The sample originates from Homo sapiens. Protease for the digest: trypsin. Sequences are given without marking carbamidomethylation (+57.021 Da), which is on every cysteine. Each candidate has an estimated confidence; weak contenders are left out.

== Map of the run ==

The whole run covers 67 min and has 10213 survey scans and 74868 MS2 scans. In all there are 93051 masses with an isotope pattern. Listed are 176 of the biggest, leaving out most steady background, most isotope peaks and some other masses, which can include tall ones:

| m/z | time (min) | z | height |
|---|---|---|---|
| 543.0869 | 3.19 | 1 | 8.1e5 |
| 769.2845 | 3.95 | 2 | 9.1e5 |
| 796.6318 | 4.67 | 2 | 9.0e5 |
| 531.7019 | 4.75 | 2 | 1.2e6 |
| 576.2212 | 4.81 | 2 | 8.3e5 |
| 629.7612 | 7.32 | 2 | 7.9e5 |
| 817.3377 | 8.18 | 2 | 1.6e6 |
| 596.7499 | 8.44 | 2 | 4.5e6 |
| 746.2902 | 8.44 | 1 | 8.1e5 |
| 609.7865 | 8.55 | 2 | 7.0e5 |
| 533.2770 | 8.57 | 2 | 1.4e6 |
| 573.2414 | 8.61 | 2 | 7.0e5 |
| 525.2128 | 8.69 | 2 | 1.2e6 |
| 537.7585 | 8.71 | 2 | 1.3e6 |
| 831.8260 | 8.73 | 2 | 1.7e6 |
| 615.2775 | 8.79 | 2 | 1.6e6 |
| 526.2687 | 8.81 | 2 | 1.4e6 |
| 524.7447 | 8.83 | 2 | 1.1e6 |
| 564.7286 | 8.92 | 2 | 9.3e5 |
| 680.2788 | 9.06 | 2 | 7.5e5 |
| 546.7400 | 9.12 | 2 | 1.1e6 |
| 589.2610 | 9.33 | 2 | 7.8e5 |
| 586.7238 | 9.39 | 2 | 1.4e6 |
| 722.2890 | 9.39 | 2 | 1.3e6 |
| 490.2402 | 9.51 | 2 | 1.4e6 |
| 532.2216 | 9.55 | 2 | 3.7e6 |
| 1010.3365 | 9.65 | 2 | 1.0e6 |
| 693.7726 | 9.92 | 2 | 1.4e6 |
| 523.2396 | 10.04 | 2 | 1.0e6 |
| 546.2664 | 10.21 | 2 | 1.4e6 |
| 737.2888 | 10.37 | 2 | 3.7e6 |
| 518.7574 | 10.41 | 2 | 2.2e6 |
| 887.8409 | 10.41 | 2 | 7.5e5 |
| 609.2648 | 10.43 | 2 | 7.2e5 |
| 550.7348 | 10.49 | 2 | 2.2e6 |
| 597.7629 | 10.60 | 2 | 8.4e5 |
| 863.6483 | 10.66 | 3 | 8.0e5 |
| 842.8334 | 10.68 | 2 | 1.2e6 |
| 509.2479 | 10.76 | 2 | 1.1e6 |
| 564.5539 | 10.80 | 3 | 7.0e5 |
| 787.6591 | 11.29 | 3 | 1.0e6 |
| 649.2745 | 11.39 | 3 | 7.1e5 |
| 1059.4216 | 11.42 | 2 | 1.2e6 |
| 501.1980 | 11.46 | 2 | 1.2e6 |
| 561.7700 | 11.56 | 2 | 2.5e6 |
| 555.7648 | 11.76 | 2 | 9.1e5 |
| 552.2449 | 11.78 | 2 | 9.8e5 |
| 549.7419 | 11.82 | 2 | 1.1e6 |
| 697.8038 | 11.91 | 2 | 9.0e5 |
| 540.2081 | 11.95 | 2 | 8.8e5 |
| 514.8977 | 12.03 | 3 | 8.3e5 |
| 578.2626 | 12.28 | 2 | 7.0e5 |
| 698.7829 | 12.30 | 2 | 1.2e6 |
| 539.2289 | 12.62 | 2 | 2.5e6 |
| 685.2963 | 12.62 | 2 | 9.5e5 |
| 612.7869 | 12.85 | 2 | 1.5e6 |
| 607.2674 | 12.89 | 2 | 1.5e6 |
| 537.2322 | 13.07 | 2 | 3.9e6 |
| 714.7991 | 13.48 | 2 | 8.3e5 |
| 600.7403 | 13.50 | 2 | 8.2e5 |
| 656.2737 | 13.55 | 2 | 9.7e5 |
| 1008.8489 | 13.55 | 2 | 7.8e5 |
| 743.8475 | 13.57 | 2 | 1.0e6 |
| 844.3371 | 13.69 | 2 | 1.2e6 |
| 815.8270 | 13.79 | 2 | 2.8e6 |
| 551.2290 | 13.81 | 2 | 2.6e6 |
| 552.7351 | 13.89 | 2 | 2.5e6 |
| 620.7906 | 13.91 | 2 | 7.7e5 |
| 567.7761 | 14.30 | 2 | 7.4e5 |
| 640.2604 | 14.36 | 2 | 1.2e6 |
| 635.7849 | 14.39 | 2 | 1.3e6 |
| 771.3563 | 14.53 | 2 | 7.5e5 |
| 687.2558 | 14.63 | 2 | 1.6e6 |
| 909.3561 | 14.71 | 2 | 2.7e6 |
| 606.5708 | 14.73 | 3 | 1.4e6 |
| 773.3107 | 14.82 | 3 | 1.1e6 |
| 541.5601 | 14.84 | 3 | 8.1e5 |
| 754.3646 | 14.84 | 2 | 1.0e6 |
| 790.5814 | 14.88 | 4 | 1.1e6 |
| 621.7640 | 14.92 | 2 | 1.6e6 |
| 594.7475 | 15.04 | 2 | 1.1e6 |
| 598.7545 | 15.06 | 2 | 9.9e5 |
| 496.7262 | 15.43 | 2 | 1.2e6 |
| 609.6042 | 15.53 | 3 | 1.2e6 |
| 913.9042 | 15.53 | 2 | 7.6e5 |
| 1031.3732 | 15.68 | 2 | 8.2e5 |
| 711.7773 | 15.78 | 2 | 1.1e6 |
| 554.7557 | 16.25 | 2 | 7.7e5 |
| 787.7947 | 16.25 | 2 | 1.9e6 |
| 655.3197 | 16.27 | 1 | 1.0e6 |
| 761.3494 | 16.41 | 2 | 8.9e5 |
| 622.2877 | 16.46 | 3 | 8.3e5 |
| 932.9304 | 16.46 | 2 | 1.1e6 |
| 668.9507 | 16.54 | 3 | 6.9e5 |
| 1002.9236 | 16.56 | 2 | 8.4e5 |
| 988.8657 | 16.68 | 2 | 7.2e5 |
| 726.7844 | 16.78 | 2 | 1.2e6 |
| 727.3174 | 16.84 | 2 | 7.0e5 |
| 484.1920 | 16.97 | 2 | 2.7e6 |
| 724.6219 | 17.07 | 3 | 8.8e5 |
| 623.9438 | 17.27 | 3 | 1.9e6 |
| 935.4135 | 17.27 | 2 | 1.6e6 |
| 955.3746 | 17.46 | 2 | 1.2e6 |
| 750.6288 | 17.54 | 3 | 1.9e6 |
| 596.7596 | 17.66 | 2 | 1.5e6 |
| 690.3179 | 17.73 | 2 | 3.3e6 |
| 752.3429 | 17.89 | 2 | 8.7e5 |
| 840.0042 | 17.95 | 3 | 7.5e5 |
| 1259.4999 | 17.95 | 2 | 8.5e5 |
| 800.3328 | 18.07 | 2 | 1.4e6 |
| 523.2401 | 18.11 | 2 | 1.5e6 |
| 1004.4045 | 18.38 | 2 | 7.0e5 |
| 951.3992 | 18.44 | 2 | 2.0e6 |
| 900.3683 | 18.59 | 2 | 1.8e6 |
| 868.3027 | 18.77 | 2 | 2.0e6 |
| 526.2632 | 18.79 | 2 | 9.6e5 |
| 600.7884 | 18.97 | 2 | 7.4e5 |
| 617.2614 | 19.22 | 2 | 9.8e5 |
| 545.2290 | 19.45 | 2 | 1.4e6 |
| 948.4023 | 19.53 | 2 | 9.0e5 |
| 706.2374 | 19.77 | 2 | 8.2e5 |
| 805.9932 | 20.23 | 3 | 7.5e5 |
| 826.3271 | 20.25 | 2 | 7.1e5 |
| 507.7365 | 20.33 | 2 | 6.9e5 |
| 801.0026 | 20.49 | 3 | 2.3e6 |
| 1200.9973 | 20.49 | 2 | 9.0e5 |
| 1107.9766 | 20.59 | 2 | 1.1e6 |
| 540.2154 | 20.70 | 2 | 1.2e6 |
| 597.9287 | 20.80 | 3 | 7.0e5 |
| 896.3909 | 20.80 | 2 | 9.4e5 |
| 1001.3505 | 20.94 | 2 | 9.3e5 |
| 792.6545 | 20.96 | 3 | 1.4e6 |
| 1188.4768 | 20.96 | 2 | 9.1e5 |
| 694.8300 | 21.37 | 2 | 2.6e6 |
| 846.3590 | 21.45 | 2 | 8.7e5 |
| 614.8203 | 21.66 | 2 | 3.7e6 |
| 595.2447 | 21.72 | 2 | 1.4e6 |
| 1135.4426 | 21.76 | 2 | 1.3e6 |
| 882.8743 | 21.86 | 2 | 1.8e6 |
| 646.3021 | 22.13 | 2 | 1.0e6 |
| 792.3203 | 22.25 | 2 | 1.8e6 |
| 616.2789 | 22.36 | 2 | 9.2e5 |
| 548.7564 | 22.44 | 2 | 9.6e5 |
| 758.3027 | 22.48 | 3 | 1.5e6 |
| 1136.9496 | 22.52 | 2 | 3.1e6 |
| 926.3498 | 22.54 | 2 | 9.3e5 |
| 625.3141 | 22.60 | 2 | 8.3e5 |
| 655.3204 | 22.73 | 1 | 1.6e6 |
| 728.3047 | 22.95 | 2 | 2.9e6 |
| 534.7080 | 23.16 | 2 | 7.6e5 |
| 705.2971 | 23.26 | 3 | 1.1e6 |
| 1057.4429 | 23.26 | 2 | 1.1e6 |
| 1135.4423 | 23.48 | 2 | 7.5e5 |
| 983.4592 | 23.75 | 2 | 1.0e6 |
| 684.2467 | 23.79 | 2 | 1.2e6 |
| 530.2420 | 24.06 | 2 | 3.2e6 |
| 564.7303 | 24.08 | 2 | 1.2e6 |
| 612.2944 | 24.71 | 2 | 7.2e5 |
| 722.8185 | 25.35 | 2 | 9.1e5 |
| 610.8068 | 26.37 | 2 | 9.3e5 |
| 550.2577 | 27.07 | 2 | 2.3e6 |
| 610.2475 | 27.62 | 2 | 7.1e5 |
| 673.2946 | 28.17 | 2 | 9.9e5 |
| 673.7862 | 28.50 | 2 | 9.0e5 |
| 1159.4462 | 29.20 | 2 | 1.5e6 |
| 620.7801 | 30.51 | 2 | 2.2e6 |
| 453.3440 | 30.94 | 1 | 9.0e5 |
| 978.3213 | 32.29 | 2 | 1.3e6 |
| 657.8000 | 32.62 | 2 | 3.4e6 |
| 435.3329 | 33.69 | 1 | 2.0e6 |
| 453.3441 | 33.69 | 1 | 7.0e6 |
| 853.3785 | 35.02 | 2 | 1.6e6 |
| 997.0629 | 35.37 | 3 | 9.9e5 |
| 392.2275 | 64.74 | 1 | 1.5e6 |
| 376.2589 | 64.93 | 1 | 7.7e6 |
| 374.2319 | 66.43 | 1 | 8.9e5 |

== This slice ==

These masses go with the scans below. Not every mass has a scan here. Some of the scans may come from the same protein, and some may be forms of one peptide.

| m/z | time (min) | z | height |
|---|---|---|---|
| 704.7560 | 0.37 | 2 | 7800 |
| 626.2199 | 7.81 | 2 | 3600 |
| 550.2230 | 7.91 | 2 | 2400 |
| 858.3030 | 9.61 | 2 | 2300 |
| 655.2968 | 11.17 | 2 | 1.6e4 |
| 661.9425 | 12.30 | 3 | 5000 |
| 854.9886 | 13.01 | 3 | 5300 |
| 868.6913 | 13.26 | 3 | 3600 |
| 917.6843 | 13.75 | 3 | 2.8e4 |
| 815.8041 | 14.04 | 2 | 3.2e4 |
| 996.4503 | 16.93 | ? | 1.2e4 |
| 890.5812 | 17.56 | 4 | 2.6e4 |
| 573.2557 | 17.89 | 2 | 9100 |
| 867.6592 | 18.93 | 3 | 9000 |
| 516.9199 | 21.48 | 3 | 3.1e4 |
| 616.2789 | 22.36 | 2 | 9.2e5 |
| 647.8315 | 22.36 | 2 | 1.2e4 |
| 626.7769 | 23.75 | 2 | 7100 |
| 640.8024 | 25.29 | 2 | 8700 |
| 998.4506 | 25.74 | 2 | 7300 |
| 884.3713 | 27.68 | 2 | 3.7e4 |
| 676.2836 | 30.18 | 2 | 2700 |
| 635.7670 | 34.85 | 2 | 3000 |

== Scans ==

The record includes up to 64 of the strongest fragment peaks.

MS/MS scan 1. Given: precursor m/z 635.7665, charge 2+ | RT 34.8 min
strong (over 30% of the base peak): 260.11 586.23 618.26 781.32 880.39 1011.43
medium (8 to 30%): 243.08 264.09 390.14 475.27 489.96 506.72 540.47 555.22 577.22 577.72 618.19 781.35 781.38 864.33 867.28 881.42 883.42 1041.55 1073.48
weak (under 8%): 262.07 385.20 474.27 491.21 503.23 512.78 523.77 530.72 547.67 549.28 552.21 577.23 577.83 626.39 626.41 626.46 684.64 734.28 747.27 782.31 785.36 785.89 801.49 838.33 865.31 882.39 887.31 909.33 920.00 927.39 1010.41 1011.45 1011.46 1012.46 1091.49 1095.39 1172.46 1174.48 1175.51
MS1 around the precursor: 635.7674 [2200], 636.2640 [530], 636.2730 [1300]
Candidate sequences:
  VCMVYDLY[Phospho]K | very high
Annotated peaks:
mz,ion
260.11,b2
390.14,y2
503.23,y3
577.22,y8-H2O^2+
577.72,y8-NH3^2+
586.23,y8^2+
618.26,y4
781.32,y5
880.39,y6
1011.43,y7

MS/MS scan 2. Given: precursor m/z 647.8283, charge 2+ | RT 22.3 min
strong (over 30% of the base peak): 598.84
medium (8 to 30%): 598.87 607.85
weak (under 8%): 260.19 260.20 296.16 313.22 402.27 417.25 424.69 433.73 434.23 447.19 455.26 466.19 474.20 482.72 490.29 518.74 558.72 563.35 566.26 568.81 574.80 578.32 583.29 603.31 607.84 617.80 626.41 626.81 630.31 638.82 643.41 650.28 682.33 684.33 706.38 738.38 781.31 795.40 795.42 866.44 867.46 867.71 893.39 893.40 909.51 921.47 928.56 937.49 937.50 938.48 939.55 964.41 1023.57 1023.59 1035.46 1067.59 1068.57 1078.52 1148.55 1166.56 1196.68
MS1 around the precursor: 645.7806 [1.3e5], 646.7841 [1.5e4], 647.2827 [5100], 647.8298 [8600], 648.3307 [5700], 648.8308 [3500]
Candidate sequences:
  AQS[Phospho]REQLAALK | very high
Annotated peaks:
mz,ion
260.20,y2
402.27,y4
433.73,b8-H3PO4^2+
447.19,b7^2+
474.20,b8-NH3^2+
482.72,b8^2+
566.26,b10-NH3^2+
598.84,prec-H3PO4^2+
603.31,y10-H2O^2+
638.82,prec-H2O^2+
643.41,y6
682.33,b6-H3PO4
795.40,b7-H3PO4
866.44,b8-H3PO4
893.39,b7
928.56,y8
937.49,b9-H3PO4
964.41,b8
1035.46,b9
1078.52,y9-NH3
1148.55,b10

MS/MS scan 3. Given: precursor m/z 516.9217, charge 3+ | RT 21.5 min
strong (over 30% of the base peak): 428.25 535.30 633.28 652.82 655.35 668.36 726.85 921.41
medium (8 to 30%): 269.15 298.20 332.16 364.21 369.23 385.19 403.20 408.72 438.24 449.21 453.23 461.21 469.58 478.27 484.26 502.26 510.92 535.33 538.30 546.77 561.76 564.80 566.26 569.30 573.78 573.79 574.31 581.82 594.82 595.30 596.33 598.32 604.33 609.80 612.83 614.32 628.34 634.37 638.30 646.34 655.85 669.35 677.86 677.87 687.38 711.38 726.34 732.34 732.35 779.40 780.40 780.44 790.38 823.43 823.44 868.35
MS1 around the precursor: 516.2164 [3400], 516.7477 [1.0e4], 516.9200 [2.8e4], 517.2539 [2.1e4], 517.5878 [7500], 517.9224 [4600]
Candidate sequences:
  DADSINSSIDKQGAK | low
Annotated peaks:
mz,ion
510.92,prec-H2O^3+
573.78,b11^2+
628.34,y6-H2O
646.34,y6

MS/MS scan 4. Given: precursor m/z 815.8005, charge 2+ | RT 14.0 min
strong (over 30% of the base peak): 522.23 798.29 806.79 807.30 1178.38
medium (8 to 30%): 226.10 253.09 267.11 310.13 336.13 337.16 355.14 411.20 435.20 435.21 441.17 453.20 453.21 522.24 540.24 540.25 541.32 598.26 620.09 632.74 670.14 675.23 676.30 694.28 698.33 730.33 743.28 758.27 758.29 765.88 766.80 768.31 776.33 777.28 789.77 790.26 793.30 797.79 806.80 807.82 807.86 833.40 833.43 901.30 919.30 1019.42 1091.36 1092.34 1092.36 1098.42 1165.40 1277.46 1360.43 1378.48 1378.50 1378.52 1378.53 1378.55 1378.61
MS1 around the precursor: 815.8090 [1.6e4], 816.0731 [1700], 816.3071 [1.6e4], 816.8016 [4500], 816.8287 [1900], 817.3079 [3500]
Candidate sequences:
  DHTVSGDEDY[Phospho]CPR | very high
Annotated peaks:
mz,ion
253.09,b2
336.13,b3-H2O
435.20,b4-H2O
453.21,b4
522.23,b5-H2O
540.24,b5
675.23,y4
694.28,b7-H2O
758.29,y12^2+
766.80,prec-H3PO4^2+
790.26,y5
806.79,prec-H2O^2+
807.30,prec-NH3^2+
901.30,y6-H2O
919.30,y6
1091.36,y8
1092.36,y8 13C
1178.38,y9
1277.46,y10
1378.50,y11

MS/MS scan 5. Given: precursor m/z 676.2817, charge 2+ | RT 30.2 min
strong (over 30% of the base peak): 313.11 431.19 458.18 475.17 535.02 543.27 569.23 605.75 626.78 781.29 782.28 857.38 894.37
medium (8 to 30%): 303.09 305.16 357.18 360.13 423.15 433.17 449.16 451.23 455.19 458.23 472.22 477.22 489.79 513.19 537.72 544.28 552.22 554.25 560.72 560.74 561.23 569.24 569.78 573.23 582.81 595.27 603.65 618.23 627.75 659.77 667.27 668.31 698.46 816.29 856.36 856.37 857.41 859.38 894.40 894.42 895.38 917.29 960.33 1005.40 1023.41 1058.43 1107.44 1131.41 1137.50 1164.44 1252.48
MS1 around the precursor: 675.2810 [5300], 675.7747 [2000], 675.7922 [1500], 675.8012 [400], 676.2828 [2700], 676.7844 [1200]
Candidate sequences:
  VDDQIY[Phospho]SEFR | moderate
  VDDQIYS[Phospho]EFR | very low
The fragments leave the site open.
Annotated peaks, assuming the first:
mz,ion
305.16,y2-NH3
451.23,y3
458.18,b4
554.25,b5-NH3
560.72,y8-NH3^2+
569.23,y8^2+
618.23,y9-NH3^2+
667.27,prec-H2O^2+
781.29,y5
894.37,y6
1005.40,y7-NH3
1252.48,y9

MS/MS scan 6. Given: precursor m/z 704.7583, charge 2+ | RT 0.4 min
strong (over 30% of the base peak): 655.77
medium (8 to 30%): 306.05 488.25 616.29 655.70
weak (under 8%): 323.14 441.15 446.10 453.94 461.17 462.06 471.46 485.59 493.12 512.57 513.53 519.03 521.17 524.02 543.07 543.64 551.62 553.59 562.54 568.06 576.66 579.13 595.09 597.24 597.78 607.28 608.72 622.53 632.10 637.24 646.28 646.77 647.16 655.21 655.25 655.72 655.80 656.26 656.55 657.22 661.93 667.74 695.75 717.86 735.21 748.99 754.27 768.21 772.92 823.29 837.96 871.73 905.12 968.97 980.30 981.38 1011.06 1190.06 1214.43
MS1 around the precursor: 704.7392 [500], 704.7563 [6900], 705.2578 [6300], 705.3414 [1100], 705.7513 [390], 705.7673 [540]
Candidate sequences:
  GHPHS[Phospho]ASS[Phospho]PSER | moderate
  GHPHSAS[Phospho]S[Phospho]PSER | very low
The fragments leave the site open.
Annotated peaks, assuming the first:
mz,ion
488.25,y4
637.24,y5-H2O
655.25,y5
655.77,prec-H3PO4^2+
667.74,y11-NH3^2+
695.75,prec-H2O^2+
754.27,b7
823.29,b8-H3PO4
980.30,y8
1214.43,y10

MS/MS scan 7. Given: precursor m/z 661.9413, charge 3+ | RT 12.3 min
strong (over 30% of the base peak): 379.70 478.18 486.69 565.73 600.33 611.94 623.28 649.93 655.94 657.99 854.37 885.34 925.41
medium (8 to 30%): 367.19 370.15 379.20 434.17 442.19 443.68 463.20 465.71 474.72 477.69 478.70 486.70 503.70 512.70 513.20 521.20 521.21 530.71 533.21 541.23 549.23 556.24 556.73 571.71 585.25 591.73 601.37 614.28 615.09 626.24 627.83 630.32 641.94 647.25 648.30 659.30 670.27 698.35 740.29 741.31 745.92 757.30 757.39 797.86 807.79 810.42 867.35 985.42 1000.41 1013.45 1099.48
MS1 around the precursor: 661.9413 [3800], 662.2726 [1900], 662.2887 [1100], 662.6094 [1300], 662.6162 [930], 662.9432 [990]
Candidate sequences:
  THCVGDSQSSASS[Phospho]PPATSK | low
  THCVGDSQSSAS[Phospho]SPPATSK | very low
The fragments leave the site open.
Annotated peaks, assuming the first:
mz,ion
367.19,int. PPAT
370.15,b7-H2O^2+
434.17,b8-H2O^2+
463.20,y9^2+
477.69,b9-H2O^2+
478.18,b9-NH3^2+
486.69,b9^2+
521.21,b10-H2O^2+
541.23,y11-H2O^2+
556.73,b11-H2O^2+
565.73,b11^2+
600.33,y6
655.94,prec-H2O^3+
670.27,b6
757.30,b7
854.37,y8
867.35,b8-H2O
885.34,b8
925.41,y9
1099.48,y11

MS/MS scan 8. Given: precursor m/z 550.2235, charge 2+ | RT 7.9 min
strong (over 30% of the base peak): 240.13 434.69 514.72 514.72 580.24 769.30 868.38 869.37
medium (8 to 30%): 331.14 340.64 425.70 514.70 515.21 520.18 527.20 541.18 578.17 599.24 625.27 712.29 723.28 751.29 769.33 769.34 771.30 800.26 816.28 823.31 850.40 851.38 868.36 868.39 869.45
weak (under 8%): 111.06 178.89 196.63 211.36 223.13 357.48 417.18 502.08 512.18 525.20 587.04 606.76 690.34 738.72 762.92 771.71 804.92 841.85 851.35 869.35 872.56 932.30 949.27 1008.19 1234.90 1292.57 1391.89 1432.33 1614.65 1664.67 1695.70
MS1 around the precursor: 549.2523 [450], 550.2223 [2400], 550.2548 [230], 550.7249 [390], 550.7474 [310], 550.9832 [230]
Candidate sequences:
  ACVGNAY[Phospho]HK | very high
Annotated peaks:
mz,ion
331.14,b3
434.69,y7^2+
514.70,y8^2+
515.21,y8^2+ 13C
527.20,y3
712.29,y5
769.30,y6
816.28,b7
851.35,y7-NH3
868.38,y7

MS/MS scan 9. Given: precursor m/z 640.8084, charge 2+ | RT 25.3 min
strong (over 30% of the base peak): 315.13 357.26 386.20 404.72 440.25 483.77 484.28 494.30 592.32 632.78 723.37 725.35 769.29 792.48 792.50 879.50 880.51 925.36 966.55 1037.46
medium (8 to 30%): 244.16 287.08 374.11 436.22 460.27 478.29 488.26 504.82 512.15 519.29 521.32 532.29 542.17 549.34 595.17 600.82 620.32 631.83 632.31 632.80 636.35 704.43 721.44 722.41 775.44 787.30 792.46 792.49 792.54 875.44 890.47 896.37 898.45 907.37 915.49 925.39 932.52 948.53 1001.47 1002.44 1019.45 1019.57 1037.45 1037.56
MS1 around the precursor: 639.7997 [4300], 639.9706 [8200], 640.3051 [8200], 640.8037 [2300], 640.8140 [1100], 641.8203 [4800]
Candidate sequences:
  Y[Phospho]ASSANLHLPK | high
Annotated peaks:
mz,ion
244.16,y2
287.08,a2
374.11,a3
386.20,int. SANL
440.25,y8^2+
483.77,y9^2+
494.30,y4
519.29,y10^2+
542.17,b5-H2O
721.44,y6
769.29,b7-H2O
775.44,y7-NH3
787.30,b7
792.48,y7
879.50,y8
948.53,y9-H2O
966.55,y9
1019.45,b9-H2O
1019.57,y10-H2O
1037.45,b9
1037.56,y10

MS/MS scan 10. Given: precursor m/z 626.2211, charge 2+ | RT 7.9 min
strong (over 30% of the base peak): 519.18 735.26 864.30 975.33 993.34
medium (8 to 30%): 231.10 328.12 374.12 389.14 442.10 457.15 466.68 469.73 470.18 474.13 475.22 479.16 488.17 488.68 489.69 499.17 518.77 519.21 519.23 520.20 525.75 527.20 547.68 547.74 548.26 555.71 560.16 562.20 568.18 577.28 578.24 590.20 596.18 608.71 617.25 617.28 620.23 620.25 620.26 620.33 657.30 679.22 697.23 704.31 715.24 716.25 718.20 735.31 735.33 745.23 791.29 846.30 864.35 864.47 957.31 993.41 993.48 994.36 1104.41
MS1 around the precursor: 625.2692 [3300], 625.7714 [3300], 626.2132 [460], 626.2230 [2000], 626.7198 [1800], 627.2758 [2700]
Candidate sequences:
  EEEEDTY[Phospho]EK | very high
Annotated peaks:
mz,ion
231.10,a2
374.12,int. EED
474.13,int. TY[Phospho]E
488.17,y7-H2O^2+
499.17,b4-H2O
519.18,y3
620.23,y4
715.24,b6-H2O
735.26,y5
846.30,y6-H2O
864.30,y6
975.33,y7-H2O
993.34,y7

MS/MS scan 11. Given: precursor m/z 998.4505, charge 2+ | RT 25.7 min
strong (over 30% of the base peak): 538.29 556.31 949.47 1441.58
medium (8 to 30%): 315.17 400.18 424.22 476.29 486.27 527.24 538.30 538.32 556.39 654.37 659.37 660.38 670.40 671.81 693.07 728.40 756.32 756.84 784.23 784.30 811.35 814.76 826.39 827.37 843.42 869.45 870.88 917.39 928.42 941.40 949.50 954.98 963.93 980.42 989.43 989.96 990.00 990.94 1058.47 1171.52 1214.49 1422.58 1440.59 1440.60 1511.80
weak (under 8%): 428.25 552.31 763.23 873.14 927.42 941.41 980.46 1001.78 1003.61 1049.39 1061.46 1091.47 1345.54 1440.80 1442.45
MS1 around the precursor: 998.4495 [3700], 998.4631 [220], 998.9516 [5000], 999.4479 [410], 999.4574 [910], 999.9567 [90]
Candidate sequences:
  AALQTAPESADDS[Phospho]PSQLSK | high
Annotated peaks:
mz,ion
538.29,b6-H2O
556.31,b6
659.37,y6
671.81,y13-H3PO4^2+
728.40,y7-H3PO4
756.32,y14^2+
826.39,y7
843.42,y8-H3PO4
869.45,b9
870.88,y16^2+
927.42,y17^2+
941.40,y8
949.47,prec-H3PO4^2+
989.43,prec-H2O^2+
989.96,prec-NH3^2+
1214.49,y11
1422.58,y13-H2O
1440.59,y13

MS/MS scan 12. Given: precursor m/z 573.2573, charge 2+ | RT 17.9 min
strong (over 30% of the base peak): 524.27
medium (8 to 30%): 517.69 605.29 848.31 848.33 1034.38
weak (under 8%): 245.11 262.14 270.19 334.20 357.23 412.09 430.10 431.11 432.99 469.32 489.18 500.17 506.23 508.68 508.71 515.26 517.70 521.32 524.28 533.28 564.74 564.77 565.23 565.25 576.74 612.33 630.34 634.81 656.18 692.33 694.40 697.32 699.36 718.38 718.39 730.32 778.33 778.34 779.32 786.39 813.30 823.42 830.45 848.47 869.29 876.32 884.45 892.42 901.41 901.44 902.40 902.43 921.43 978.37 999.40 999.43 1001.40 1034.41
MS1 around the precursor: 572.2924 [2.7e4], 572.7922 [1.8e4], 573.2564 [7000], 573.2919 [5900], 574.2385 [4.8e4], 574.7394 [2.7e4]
Candidate sequences:
  RISICS[Phospho]SDK | moderate
  RISICSS[Phospho]DK | very low
The fragments leave the site open.
Annotated peaks, assuming the first:
mz,ion
245.11,y2-NH3
357.23,b3
524.27,prec-H3PO4^2+
564.74,prec-NH3^2+
565.25,prec-NH3^2+ 13C
612.33,b5-H2O
630.34,b5
699.36,b6-H3PO4
778.34,y7-H3PO4
779.32,b6-H2O
786.39,b7-H3PO4
876.32,y7
999.40,b8

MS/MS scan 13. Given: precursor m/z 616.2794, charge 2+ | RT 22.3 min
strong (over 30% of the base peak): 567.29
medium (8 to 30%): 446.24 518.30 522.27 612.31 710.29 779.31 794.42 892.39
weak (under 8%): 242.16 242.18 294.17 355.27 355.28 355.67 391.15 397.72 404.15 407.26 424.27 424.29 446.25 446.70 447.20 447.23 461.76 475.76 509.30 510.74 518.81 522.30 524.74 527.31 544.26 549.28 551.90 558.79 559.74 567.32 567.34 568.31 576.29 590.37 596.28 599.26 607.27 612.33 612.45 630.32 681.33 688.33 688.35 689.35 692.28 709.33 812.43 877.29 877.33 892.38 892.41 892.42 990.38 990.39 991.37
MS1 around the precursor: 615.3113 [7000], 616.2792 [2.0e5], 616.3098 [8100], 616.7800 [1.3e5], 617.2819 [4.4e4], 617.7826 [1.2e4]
Candidate sequences:
  LKLS[Phospho]PS[Phospho]PSSR | very high
Annotated peaks:
mz,ion
242.18,b2
355.27,b3
424.29,b4-H3PO4
446.24,y4
446.70,y8-H3PO4^2+
510.74,y9-H3PO4^2+
522.27,b4
559.74,y9^2+
567.29,prec-H3PO4^2+
607.27,prec-H2O^2+
612.31,y6-H3PO4
688.35,b6-H3PO4
692.28,y6-H2O
710.29,y6
779.31,y7-H3PO4
877.29,y7
892.39,y8-H3PO4
990.38,y8
991.37,y8 13C

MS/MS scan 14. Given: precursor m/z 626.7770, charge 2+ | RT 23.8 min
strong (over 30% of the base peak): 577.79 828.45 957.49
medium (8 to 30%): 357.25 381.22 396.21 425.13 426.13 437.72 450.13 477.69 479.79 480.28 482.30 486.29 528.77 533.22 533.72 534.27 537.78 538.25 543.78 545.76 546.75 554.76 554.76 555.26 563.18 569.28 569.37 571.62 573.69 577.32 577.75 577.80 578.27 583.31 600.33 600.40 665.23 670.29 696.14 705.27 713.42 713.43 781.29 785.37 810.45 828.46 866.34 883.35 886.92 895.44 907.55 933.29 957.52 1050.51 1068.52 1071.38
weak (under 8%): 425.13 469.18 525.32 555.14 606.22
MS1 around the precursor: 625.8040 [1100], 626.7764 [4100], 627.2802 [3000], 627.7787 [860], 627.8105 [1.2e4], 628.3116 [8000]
Candidate sequences:
  S[Phospho]QEDLNEPIK | very high
Annotated peaks:
mz,ion
357.25,y3
486.29,y4
534.27,y9-H2O^2+
577.79,prec-H3PO4^2+
583.31,y5-NH3
600.33,y5
713.42,y6
828.45,y7
957.49,y8
1068.52,y9-NH3

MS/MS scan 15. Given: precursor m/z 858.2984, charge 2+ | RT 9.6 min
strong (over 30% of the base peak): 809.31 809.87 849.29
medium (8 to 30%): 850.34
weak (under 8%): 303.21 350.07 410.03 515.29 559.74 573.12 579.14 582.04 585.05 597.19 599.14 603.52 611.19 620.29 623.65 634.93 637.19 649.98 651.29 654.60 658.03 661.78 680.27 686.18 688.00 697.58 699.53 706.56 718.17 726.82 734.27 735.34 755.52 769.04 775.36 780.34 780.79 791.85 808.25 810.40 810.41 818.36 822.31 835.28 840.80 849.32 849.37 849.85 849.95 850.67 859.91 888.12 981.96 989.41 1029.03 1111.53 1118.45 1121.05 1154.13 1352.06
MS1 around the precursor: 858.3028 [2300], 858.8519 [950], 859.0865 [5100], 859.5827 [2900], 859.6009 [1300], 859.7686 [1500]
Candidate sequences:
  EES[Phospho]GDEDEDDPDKR | low
Annotated peaks:
mz,ion
303.21,y2
515.29,y4
680.27,y12-H3PO4^2+
809.31,prec-H3PO4^2+
849.29,prec-H2O^2+
989.41,y8
1118.45,y9

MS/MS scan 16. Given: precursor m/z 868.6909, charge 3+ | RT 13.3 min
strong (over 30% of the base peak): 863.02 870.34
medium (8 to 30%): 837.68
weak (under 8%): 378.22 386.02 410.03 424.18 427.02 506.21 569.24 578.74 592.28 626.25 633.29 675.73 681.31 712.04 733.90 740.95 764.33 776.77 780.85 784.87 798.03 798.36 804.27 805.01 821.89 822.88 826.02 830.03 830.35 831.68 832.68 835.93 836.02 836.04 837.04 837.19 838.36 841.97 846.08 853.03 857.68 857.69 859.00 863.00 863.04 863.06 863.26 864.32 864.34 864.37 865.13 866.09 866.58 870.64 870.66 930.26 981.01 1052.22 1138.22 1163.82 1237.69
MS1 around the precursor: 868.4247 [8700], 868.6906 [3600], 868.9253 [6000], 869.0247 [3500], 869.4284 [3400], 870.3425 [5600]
Candidate sequences: none found

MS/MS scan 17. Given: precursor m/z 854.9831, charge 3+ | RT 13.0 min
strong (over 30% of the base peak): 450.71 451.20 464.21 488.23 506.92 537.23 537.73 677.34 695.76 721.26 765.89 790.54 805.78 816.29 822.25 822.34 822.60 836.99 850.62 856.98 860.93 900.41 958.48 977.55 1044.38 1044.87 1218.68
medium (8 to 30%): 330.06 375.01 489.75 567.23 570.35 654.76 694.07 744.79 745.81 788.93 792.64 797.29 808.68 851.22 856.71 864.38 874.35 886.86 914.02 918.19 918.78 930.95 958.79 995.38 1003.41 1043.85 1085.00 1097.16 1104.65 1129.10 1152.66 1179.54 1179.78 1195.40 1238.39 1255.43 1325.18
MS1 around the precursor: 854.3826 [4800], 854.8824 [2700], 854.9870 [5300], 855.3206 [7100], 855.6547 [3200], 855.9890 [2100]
Candidate sequences: no peptide assigned

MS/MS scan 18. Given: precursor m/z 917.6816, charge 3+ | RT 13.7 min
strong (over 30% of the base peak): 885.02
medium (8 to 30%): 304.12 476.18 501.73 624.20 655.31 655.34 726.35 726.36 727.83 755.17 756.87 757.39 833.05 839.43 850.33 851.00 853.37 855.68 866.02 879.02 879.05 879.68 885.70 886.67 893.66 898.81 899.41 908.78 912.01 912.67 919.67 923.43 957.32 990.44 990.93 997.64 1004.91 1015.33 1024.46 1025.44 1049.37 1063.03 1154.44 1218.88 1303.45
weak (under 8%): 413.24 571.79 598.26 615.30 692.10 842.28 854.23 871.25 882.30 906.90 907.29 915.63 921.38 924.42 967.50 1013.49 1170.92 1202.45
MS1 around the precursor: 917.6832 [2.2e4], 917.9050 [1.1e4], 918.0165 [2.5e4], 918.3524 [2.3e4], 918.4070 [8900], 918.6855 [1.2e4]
Candidate sequences:
  S[Phospho]DGACDS[Phospho]PSSDKENSSQIAQDHQK | low
  SDGACDS[Phospho]PS[Phospho]SDKENSSQIAQDHQK | very low
  SDGACDS[Phospho]PSS[Phospho]DKENSSQIAQDHQK | very low
  S[Phospho]DGACDSPS[Phospho]SDKENSSQIAQDHQK | very low
The fragments leave the site open.
Annotated peaks, assuming the first:
mz,ion
655.31,y5
726.35,y6
755.17,b7-H3PO4
756.87,y13^2+
839.43,y7
885.02,prec-H3PO4^3+
967.50,y8

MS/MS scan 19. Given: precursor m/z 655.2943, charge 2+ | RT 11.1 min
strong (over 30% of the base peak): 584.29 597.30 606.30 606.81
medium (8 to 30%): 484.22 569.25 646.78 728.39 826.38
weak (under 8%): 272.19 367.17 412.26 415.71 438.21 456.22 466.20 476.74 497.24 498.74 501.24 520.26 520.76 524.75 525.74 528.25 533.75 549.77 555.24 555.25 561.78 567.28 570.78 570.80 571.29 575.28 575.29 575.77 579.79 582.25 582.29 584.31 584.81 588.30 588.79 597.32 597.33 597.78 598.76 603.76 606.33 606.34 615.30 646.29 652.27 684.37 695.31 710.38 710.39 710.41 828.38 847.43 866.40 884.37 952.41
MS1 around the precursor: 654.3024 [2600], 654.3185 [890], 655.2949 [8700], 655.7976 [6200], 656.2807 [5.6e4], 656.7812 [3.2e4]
Candidate sequences:
  ATSSHPNSTS[Phospho]LK | low
  ATSSHPNST[Phospho]SLK | very low
  ATSSHPNS[Phospho]TSLK | very low
The fragments leave the site open.
Annotated peaks, assuming the first:
mz,ion
456.22,a5
466.20,b5-H2O
476.74,y9-H3PO4^2+
484.22,b5
520.26,y10-H3PO4^2+
525.74,y9^2+
528.25,y4
569.25,y10^2+
570.78,y11-H3PO4^2+
582.25,b11^2+
606.30,prec-H3PO4^2+
606.81,prec-H3PO4^2+ 13C
646.29,prec-H2O^2+
646.78,prec-NH3^2+
695.31,b7
728.39,y7-H3PO4
826.38,y7
952.41,b10-H3PO4

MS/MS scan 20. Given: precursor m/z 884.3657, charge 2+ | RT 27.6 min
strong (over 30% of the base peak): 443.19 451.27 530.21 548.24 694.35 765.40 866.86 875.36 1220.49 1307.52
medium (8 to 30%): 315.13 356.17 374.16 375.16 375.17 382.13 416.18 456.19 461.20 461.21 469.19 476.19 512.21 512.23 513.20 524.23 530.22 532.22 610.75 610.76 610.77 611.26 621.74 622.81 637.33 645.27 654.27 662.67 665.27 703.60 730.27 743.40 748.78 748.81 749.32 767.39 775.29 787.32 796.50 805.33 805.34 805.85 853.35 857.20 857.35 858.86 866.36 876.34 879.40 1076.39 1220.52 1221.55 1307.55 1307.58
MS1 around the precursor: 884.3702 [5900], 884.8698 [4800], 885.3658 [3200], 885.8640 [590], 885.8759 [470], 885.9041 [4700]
Candidate sequences:
  GTNTSSPY[Phospho]DAGADYLR | very high
Annotated peaks:
mz,ion
315.13,int. DAGA
374.16,b4
443.19,b5-H2O
451.27,y3
461.20,b5
530.22,b6-H2O
548.24,b6
610.75,y10^2+
637.33,y5
645.27,y11-H2O^2+
654.27,y11^2+
694.35,y6
765.40,y7
805.33,y14^2+
875.36,prec-H2O^2+
1220.49,y10
1307.52,y11

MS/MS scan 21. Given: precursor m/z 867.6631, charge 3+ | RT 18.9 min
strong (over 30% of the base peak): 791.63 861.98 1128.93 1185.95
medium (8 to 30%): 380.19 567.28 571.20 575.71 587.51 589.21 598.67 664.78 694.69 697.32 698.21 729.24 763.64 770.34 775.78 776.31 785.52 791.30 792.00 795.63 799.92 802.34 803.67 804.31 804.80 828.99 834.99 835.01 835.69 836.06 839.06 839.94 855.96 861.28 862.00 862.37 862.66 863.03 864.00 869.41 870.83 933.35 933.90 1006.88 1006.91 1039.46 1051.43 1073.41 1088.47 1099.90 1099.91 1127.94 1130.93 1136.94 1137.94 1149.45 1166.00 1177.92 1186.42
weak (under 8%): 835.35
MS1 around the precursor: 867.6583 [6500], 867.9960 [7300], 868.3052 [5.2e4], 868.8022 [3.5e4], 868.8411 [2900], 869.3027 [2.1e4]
Candidate sequences:
  TEDGGEFEEGASENNAKES[Phospho]S[Phospho]PEK | moderate
  TEDGGEFEEGAS[Phospho]ENNAKESS[Phospho]PEK | very low
  TEDGGEFEEGAS[Phospho]ENNAKES[Phospho]SPEK | very low
The fragments leave the site open.
Annotated peaks, assuming the first:
mz,ion
571.20,b6-H2O
589.21,b6
775.78,y13^2+
804.31,y14^2+
834.99,prec-H3PO4^3+
861.98,prec-NH3^3+
933.35,y16^2+
1006.88,y17^2+
1051.43,y9-H3PO4
1099.91,y19^2+
1136.94,y21-H3PO4^2+
1185.95,y21^2+

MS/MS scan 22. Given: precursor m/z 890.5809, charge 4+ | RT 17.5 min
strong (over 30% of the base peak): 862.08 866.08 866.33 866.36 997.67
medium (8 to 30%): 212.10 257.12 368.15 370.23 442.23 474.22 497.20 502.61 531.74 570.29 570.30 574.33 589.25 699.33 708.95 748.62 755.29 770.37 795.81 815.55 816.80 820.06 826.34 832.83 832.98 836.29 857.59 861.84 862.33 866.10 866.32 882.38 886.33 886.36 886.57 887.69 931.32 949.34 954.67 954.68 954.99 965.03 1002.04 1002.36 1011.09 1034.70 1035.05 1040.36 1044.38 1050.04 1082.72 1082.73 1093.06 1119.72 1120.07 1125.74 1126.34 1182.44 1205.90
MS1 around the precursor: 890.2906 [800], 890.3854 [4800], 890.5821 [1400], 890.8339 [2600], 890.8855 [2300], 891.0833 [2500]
Candidate sequences:
  ALEQQEAESDS[Phospho]S[Phospho]DTEEKDDDDDDEEDVGKR | very low
  ALEQQEAES[Phospho]DSS[Phospho]DTEEKDDDDDDEEDVGKR | very low
  ALEQQEAES[Phospho]DS[Phospho]SDTEEKDDDDDDEEDVGKR | very low
  ALEQQEAESDS[Phospho]SDT[Phospho]EEKDDDDDDEEDVGKR | very low
The fragments leave the site open.
Annotated peaks, assuming the first:
mz,ion
442.23,b4
531.74,y9^2+
570.29,b5
574.33,y5
589.25,y10^2+
699.33,b6
708.95,y18^3+
770.37,b7
866.08,prec-H3PO4^4+
866.33,prec-H3PO4^4+ 13C
882.38,b8-NH3
886.33,prec-NH3^4+
886.57,prec-NH3^4+ 13C
1082.72,y27^3+
1125.74,y28^3+

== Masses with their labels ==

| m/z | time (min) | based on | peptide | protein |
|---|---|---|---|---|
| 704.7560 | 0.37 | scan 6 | GHPHS[Phospho]ASS[Phospho]PSER (site uncertain) | NCAPH |
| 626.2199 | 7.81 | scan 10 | EEEEDTY[Phospho]EK | HTATSF1 |
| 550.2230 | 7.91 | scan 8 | ACVGNAY[Phospho]HK | NUP50 |
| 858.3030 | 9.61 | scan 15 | EES[Phospho]GDEDEDDPDKR (uncertain) | HDAC1, if the peptide is right |
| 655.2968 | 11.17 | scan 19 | ATSSHPNSTS[Phospho]LK (site uncertain) | TRIM25 |
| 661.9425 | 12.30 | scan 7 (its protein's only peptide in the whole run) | THCVGDSQSSASS[Phospho]PPATSK (site uncertain) | ZNF335 (rests on one peptide) |
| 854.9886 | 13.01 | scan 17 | no label | - |
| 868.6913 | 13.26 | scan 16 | no label | - |
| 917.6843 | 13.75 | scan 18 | S[Phospho]DGACDS[Phospho]PSSDKENSSQIAQDHQK (uncertain) | BAZ1B, if the peptide is right |
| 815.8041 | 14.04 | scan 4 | DHTVSGDEDY[Phospho]CPR | BAZ1B |
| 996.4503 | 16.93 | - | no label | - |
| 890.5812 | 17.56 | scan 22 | ALEQQEAESDS[Phospho]S[Phospho]DTEEKDDDDDDEEDVGKR (only a guess) | MAK16, if the peptide is right |
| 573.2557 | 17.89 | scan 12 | RISICS[Phospho]SDK (site uncertain) | HDAC1 |
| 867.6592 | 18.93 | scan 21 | TEDGGEFEEGASENNAKES[Phospho]S[Phospho]PEK (site uncertain) | HTATSF1 |
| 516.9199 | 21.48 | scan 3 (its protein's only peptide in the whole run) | DADSINSSIDKQGAK (only a guess) | IL17D, if the peptide is right (rests on one peptide) |
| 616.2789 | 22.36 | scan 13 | LKLS[Phospho]PS[Phospho]PSSR | LMNB1 (or a close relative) |
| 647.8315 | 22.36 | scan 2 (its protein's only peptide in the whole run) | AQS[Phospho]REQLAALK | ATP5IF1 (rests on one peptide) |
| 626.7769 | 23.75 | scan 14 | S[Phospho]QEDLNEPIK | CLASP1 |
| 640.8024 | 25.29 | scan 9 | Y[Phospho]ASSANLHLPK | SERPINA1 of Bos taurus, a contaminant |
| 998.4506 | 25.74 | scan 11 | AALQTAPESADDS[Phospho]PSQLSK | FOXO3 |
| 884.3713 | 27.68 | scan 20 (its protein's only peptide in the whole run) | GTNTSSPY[Phospho]DAGADYLR | ZNF280C (rests on one peptide) |
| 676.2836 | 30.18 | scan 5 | VDDQIY[Phospho]SEFR (site uncertain) | PBDC1 |
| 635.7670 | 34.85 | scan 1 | VCMVYDLY[Phospho]K | ATIC |

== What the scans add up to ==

- Scans 10 and 21: 2 peptides of 17S U2 SnRNP complex component HTATSF1 (HTATSF1, O43719). These scans cover residues 434-456 and 628-636 of its 755 residues.